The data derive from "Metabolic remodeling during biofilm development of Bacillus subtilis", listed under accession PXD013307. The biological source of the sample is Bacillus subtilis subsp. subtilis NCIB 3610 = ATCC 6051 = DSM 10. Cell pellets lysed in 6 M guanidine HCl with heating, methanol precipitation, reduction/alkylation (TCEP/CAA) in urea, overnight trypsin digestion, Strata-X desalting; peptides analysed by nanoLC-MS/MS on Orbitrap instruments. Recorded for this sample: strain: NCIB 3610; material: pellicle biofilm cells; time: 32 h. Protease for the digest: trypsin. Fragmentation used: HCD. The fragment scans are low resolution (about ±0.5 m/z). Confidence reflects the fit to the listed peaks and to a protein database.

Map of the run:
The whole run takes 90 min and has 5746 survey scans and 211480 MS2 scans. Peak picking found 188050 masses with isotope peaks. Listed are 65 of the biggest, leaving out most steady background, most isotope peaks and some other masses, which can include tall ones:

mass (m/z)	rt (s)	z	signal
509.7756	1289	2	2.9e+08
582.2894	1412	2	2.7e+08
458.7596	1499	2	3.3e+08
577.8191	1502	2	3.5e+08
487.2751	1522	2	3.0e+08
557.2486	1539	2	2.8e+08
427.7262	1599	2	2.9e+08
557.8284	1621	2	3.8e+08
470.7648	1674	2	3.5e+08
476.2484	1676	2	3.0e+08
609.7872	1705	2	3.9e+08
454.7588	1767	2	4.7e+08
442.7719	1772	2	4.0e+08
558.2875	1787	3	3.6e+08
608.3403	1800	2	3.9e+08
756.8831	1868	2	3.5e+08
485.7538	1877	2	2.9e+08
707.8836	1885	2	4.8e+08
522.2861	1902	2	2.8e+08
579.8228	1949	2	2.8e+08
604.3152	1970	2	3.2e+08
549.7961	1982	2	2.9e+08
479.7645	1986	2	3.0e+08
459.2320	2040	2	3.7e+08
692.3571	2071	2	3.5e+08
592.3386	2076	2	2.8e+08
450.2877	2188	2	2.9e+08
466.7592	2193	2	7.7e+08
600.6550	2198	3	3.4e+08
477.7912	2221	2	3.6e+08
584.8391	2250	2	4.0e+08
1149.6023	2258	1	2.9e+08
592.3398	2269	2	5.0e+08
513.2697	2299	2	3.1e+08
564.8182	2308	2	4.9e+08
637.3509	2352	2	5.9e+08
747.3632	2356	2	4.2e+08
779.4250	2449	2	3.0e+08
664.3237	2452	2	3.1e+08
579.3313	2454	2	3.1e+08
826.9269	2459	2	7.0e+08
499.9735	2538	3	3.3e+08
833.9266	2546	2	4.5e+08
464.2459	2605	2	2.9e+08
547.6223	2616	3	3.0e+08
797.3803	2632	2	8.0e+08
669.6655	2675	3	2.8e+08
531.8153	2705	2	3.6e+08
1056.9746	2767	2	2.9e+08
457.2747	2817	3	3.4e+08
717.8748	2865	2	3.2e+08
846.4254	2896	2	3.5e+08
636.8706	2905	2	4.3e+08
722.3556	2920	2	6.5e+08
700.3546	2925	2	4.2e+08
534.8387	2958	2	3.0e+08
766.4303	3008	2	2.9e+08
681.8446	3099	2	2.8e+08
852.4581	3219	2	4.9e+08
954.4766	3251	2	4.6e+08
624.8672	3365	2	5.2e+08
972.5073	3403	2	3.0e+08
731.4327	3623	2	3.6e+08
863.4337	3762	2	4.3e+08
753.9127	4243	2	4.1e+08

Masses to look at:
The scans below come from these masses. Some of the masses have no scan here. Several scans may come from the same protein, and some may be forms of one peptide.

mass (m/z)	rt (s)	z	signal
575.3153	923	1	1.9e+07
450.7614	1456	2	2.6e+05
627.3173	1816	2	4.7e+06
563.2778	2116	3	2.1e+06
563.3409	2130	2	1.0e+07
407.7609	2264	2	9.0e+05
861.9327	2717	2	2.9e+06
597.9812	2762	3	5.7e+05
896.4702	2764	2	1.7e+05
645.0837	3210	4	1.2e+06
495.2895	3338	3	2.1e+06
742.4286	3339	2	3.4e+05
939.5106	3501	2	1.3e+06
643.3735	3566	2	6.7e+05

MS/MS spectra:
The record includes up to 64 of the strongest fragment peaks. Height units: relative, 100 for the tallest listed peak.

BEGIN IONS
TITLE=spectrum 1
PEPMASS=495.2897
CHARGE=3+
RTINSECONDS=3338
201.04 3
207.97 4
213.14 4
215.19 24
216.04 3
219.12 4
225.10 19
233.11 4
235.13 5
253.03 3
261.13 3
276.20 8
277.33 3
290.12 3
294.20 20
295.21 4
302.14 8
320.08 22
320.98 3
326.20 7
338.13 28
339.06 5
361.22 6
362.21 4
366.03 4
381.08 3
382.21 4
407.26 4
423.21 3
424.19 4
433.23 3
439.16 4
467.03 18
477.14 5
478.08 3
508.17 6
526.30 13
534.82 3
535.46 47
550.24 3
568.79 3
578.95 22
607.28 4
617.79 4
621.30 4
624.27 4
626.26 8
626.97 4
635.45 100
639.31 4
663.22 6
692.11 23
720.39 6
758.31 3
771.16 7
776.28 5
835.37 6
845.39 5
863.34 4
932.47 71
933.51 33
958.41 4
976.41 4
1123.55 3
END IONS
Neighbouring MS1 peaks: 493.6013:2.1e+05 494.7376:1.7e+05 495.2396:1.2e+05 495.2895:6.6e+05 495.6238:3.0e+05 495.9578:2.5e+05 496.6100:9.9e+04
Peak assignments:
294.20 → y2
407.26 → y3
607.28 → y5
720.39 → y6
835.37 → y7
932.47 → y8
467.03 → y8^2
535.46 → y9^2
578.95 → y10^2
635.45 → y11^2
692.11 → y12^2
215.19 → b2
439.16 → b8^2
276.20 → y2-18
526.30 → y9-18^2
626.26 → y11-18^2
933.51 → y8+i
Proposed sequence: TLLSHPDLLSIFK
Probability correct: 99%
Also possible: nothing close
Protein: Uncharacterized protein YtbQ (ytbQ, P53560)

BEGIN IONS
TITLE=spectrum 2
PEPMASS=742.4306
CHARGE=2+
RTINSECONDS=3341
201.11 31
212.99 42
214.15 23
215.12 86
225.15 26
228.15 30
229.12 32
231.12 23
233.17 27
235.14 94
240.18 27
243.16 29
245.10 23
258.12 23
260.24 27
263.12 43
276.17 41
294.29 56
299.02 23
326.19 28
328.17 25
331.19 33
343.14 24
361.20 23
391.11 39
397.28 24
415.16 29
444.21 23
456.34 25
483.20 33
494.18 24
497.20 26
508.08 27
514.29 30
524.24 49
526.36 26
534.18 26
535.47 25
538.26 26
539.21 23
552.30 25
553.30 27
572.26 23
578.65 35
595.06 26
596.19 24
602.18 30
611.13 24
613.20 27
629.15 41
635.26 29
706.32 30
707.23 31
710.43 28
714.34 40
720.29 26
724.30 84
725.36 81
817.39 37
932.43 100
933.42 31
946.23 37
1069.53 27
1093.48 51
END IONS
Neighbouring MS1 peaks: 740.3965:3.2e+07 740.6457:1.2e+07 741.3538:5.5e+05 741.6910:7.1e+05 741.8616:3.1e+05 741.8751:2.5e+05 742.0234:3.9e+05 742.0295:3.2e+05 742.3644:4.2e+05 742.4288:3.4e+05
Same neutral mass as scan 1, in a different charge state and at about the same time. Recurring here: scan 1's b2, y2, y6, y8, y9^2 and y11^2.
Peak assignments:
294.29 → y2
494.18 → y4
720.29 → y6
932.43 → y8
1069.53 → y9
535.47 → y9^2
635.26 → y11^2
215.12 → b2
328.17 → b3
415.16 → b4
552.30 → b5
276.17 → y2-18
397.28 → b4-18
534.18 → b5-18
933.42 → y8+i
Proposed sequence: TLLSHPDLLSIFK
Probability correct: 99%
Also possible: nothing close
Protein: Uncharacterized protein YtbQ (ytbQ, P53560)

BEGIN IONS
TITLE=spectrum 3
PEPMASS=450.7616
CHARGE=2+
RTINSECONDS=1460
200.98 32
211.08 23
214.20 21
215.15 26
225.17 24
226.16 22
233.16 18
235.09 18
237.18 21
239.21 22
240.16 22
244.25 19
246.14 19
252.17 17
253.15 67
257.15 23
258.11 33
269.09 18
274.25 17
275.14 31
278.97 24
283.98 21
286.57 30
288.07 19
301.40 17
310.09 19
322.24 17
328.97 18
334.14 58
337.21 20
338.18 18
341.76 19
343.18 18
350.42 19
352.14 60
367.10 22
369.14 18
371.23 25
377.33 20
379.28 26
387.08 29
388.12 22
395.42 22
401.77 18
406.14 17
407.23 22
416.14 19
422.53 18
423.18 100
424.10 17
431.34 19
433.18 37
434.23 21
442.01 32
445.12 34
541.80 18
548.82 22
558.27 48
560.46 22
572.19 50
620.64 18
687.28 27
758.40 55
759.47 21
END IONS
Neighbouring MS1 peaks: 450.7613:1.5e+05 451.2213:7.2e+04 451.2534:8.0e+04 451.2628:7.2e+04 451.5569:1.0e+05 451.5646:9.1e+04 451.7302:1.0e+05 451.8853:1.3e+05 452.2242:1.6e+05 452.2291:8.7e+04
Peak assignments:
275.14 → y2
445.12 → y4
558.27 → y5
687.28 → y6
758.40 → y7
343.18 → b4
258.11 → y2-17
442.01 → p-18^2
759.47 → y7+i
Proposed sequence: AAAELGIQK
Probability correct: 80%
Also possible: nothing close
Protein: Uncharacterized protein YtbQ (ytbQ, P53560), if the peptide is right

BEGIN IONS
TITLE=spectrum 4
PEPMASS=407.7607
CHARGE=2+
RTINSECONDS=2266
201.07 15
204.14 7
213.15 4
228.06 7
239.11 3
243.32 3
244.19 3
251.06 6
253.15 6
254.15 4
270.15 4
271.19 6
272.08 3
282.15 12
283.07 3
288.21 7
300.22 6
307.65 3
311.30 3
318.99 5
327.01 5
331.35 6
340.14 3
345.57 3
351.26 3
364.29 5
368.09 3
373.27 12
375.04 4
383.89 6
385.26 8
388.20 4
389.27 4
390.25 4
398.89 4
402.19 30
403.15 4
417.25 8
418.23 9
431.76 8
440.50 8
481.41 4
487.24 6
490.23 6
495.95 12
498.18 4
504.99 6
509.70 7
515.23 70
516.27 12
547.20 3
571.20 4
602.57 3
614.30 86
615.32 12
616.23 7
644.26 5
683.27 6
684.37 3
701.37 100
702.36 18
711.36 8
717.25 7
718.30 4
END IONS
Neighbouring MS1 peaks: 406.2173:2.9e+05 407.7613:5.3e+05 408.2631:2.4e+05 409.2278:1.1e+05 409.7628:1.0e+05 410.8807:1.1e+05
Peak assignments:
288.21 → y2
402.19 → y3
515.23 → y4
614.30 → y5
701.37 → y6
201.07 → b2
300.22 → b3
270.15 → y2-18
282.15 → b3-18
403.15 → y3+i
516.27 → y4+i
615.32 → y5+i
702.36 → y6+i
Proposed sequence: LSVINLR
Probability correct: 98%
Also possible: nothing close
Protein: Uncharacterized protein YtbQ (ytbQ, P53560)

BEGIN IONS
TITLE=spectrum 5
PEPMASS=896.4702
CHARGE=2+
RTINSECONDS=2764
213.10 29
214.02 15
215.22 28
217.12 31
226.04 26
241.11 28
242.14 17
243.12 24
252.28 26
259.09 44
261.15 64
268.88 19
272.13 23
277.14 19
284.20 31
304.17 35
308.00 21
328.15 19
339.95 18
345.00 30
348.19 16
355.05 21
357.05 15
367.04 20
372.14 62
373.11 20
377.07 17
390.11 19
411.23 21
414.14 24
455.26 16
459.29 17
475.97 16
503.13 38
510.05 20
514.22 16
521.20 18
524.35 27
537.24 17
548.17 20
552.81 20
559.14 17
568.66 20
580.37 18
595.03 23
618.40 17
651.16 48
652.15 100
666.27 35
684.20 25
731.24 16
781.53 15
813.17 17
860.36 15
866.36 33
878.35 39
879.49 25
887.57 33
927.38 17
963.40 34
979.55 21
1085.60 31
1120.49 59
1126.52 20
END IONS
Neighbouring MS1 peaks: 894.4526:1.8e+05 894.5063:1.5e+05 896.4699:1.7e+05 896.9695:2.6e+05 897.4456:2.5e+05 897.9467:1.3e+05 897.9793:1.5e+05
Peak assignments:
261.15 → y2
390.11 → y3
503.13 → y4
666.27 → y5
1120.49 → y9
215.22 → b2
559.14 → b5
866.36 → b8
979.55 → b9
1126.52 → b10
243.12 → y2-18
372.14 → y3-18
887.57 → p-18^2
Proposed sequence: LTSEQIGHLFYLENK
Probability correct: 99%
Also possible: nothing close
Protein: Uncharacterized protein YtbQ (ytbQ, P53560)

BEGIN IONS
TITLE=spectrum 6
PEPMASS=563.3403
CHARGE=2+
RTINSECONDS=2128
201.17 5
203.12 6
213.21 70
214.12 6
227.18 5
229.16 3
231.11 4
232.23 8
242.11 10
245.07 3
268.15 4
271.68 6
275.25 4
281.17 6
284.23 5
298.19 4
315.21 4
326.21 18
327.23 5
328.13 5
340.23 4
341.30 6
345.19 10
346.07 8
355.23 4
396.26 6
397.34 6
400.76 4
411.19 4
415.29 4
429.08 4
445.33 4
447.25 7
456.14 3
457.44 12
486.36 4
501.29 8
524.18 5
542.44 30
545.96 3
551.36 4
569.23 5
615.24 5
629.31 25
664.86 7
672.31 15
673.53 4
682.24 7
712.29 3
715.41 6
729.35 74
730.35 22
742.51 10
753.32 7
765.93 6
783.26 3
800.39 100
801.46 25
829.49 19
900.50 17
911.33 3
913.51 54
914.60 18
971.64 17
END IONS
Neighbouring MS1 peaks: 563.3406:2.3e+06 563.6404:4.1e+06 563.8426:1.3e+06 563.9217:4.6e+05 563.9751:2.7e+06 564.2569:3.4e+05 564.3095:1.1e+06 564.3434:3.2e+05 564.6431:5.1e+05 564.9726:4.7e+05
Peak assignments:
232.23 → y2
345.19 → y3
501.29 → y5
615.24 → y6
672.31 → y7
729.35 → y8
800.39 → y9
913.51 → y10
457.44 → y10^2
213.21 → b2
326.21 → b3
397.34 → b4
298.19 → a3
730.35 → y8+i
801.46 → y9+i
914.60 → y10+i
Proposed sequence: VLIAGGNGVIGR
Probability correct: 99%
Also possible: nothing close
Protein: Uncharacterized protein YtbQ (ytbQ, P53560)

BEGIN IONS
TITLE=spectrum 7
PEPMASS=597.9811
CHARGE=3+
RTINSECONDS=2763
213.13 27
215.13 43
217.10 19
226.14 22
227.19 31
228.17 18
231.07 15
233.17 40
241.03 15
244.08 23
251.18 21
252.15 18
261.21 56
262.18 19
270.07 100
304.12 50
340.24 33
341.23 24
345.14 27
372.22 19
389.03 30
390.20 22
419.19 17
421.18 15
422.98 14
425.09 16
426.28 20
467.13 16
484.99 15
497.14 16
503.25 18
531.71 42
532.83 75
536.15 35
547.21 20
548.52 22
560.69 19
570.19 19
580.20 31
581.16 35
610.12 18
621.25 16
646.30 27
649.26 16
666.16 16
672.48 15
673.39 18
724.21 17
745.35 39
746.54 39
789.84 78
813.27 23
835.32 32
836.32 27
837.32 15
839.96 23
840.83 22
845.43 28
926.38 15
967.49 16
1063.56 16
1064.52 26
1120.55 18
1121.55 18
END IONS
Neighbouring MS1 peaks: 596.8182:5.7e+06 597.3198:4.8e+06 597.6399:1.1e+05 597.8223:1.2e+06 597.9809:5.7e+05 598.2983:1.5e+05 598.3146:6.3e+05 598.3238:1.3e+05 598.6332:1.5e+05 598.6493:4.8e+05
The same neutral mass as scan 5, in a different charge state and at about the same time. Shared peaks include scan 5's b2, y2, y4, y5 and y9.
Peak assignments:
261.21 → y2
503.25 → y4
666.16 → y5
813.27 → y6
926.38 → y7
1063.56 → y8
1120.55 → y9
789.84 → y13^2
839.96 → y14^2
215.13 → b2
372.22 → y3-18
649.26 → y5-17
560.69 → y9^2 or y14^3
672.48 → b6 or y11-18^2
Proposed sequence: LTSEQIGHLFYLENK
Probability correct: 99%
Also possible: nothing close
Protein: Uncharacterized protein YtbQ (ytbQ, P53560)

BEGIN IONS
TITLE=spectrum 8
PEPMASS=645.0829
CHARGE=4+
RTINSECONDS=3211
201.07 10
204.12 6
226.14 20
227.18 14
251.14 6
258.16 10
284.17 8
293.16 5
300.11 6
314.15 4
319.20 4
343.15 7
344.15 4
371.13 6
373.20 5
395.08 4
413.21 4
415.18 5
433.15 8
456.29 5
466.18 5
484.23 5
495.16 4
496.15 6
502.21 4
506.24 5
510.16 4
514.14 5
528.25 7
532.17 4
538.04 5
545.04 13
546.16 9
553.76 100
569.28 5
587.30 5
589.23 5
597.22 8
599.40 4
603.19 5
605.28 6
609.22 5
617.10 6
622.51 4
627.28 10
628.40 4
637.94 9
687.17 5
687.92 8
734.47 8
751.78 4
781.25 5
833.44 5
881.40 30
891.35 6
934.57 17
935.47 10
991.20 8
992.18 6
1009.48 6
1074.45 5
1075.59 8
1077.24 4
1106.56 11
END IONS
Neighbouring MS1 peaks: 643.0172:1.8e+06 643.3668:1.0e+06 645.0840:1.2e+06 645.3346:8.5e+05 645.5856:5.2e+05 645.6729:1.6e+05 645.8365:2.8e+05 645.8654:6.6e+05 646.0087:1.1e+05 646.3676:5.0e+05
Peak assignments:
204.12 → y2
319.20 → y3
1074.45 → y9
637.94 → y11^2
833.44 → y14^2
934.57 → y16^2
991.20 → y17^2
484.23 → b5
597.22 → b6
1075.59 → b10
Proposed sequence: LLAEGLISDYEVTVLDKDHFDGK
Probability correct: 99%
Also possible: nothing close
Protein: Uncharacterized protein YtbQ (ytbQ, P53560)

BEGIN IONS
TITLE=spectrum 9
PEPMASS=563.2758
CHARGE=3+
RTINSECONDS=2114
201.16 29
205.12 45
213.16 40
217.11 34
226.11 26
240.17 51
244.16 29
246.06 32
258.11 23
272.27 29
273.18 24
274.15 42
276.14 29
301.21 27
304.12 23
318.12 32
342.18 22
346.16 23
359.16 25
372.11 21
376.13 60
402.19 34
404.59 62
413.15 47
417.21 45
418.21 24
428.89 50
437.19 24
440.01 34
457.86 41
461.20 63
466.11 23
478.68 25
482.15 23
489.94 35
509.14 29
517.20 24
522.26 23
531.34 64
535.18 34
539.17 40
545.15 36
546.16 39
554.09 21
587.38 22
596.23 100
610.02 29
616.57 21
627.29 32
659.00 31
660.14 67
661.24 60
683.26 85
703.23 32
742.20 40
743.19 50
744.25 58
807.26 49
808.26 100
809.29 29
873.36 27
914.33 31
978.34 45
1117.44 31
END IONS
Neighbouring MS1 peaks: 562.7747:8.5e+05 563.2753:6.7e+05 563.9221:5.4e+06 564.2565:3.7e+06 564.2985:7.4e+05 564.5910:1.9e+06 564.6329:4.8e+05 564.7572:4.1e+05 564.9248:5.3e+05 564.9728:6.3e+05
Peak assignments:
276.14 → y2
413.15 → y3
627.29 → y5
742.20 → y6
873.36 → y7
437.19 → y7^2
1117.44 → y9
610.02 → y10^2
440.01 → y11^3
272.27 → b3
531.34 → b10^2
258.11 → y2-18
522.26 → b10-18^2
244.16 → a3
Proposed sequence: IGTVVTDEMDTLHEK
Probability correct: 90%
Also possible: nothing close
Protein: Uncharacterized protein YtbQ (ytbQ, P53560)

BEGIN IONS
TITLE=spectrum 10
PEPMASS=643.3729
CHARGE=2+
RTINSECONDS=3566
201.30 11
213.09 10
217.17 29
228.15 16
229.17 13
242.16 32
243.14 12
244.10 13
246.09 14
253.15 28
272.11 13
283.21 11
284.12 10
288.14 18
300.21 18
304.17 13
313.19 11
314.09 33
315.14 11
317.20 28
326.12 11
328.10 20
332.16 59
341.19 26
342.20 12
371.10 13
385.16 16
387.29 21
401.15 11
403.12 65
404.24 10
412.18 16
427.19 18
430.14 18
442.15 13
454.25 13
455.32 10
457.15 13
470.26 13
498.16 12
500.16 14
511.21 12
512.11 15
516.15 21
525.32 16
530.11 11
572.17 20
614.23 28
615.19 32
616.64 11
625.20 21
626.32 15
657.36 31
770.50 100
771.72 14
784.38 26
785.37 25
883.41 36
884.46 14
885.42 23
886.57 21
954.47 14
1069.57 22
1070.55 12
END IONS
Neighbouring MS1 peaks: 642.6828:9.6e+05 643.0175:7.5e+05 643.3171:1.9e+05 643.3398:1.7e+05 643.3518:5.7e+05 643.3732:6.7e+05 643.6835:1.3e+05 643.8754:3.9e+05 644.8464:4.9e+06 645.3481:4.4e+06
Peak assignments:
246.09 → y2
317.20 → y3
430.14 → y4
657.36 → y6
770.50 → y7
883.41 → y8
954.47 → y9
1069.57 → y10
217.17 → b2
332.16 → b3
403.12 → b4
516.15 → b5
228.15 → y2-18
525.32 → y5-18
314.09 → b3-18
385.16 → b4-18
498.16 → b5-18
304.17 → a3
404.24 → b4+i
884.46 → y8+i
1070.55 → y10+i
Proposed sequence: DTDAILNLLAVK
Probability correct: 99%
Also possible: nothing close
Protein: Uncharacterized protein YtbQ (ytbQ, P53560)

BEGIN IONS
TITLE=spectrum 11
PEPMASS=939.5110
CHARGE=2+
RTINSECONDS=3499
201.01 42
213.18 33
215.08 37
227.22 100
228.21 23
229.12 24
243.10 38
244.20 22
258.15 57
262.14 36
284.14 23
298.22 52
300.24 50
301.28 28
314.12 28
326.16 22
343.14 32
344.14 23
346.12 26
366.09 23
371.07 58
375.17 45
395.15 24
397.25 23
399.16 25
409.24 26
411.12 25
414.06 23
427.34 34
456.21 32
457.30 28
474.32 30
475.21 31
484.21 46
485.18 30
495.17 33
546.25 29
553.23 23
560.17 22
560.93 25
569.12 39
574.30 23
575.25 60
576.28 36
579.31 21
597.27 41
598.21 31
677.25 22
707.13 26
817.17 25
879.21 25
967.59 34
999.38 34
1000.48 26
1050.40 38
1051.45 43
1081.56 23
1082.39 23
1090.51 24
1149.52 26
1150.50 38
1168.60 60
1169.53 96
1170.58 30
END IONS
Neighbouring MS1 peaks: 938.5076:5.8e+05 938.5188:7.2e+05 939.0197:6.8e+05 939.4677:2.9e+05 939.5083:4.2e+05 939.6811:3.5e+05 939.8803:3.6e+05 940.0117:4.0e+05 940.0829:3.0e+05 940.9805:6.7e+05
Compared with scan 8, the neutral mass is about 699.30 Da lighter. Recurring here: that scan's b5 and b6. Shifted by that mass: that scan's y9 to 375.17 (y3 here).
Peak assignments:
262.14 → y2
375.17 → y3
474.32 → y4
575.25 → y5
1081.56 → y9
1168.60 → y10
227.22 → b2
298.22 → b3
427.34 → b4
484.21 → b5
597.27 → b6
409.24 → b4-18
579.31 → b6-18
399.16 → a4
Proposed sequence: LLAEGLISDYEVTVLDK
Probability correct: 99%
Also possible: nothing close
Protein: Uncharacterized protein YtbQ (ytbQ, P53560)

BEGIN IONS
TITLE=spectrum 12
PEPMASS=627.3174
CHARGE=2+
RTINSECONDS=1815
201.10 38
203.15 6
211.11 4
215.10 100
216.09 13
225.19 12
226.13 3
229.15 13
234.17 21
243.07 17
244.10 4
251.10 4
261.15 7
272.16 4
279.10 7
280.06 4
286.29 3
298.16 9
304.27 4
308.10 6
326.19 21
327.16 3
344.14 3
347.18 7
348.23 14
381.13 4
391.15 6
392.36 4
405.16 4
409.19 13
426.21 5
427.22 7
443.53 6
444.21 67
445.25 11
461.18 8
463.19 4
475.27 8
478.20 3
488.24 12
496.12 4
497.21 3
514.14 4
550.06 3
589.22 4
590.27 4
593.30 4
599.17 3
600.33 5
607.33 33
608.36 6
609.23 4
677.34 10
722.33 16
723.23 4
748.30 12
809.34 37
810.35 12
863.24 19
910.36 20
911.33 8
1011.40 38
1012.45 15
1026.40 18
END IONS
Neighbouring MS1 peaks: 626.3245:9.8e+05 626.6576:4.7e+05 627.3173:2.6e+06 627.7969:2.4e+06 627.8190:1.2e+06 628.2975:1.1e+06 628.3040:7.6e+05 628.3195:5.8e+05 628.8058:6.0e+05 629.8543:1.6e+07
Peak assignments:
234.17 → y2
347.18 → y3
444.21 → y4
607.33 → y5
304.27 → y5^2
722.33 → y6
809.34 → y7
405.16 → y7^2
910.36 → y8
1011.40 → y9
243.07 → b2
344.14 → b3
810.35 → b7
426.21 → y4-18
589.22 → y5-18
225.19 → b2-18
326.19 → b3-18
514.14 → b5-18
215.10 → a2
608.36 → y5+i
723.23 → y6+i
911.33 → y8+i
1012.45 → y9+i
Proposed sequence: EITTSDYPLSK
Probability correct: 99%
Also possible: nothing close
Protein: Uncharacterized protein YtbQ (ytbQ, P53560)

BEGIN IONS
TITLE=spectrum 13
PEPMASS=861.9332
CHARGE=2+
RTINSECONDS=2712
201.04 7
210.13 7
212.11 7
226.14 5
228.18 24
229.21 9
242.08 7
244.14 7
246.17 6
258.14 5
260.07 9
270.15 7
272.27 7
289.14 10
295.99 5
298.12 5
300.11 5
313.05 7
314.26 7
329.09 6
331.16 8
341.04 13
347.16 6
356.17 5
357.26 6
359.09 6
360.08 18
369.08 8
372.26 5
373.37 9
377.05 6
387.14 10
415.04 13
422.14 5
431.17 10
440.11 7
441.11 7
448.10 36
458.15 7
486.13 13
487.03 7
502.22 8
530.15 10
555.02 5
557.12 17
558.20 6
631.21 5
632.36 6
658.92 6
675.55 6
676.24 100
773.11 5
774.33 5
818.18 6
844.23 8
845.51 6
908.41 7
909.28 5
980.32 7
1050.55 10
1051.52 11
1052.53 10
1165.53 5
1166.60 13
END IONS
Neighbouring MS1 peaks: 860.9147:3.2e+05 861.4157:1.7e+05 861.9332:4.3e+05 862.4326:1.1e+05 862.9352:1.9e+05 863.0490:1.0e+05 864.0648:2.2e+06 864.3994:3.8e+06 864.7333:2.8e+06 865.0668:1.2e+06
Peak assignments:
260.07 → y2
373.37 → y3
502.22 → y4
631.21 → y5
908.41 → y7
1050.55 → y9
1165.53 → y10
246.17 → b3
359.09 → b4
242.08 → y2-18
356.17 → y3-17
228.18 → b3-18
341.04 → b4-18
331.16 → a4
530.15 → a6
909.28 → y7+i
Proposed sequence: ASSIQADAANYEELLK
Probability correct: 99%
Also possible: nothing close
Protein: Uncharacterized protein YtbQ (ytbQ, P53560)

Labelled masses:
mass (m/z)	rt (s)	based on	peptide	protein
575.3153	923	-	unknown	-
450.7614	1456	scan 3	AAAELGIQK (uncertain)	ytbQ, if the peptide is right
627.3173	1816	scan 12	EITTSDYPLSK	ytbQ
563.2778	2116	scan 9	IGTVVTDEMDTLHEK	ytbQ
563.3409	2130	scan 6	VLIAGGNGVIGR	ytbQ
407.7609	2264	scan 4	LSVINLR	ytbQ
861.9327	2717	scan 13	ASSIQADAANYEELLK	ytbQ
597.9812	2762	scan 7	LTSEQIGHLFYLENK	ytbQ
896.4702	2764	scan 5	LTSEQIGHLFYLENK	ytbQ
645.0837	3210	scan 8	LLAEGLISDYEVTVLDKDHFDGK	ytbQ
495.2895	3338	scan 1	TLLSHPDLLSIFK	ytbQ
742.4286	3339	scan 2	TLLSHPDLLSIFK	ytbQ
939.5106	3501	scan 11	LLAEGLISDYEVTVLDK	ytbQ
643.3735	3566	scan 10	DTDAILNLLAVK	ytbQ

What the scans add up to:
- Scans 1, 2, 4, 5, 6, 7, 8, 9, 10, 11, 12 and 13: 10 peptides of Uncharacterized protein YtbQ (ytbQ, P53560). These scans cover residues 4-54, 59-70, 130-140, 148-184 and 190-202 of its 253 residues. Scan 3 may belong here too.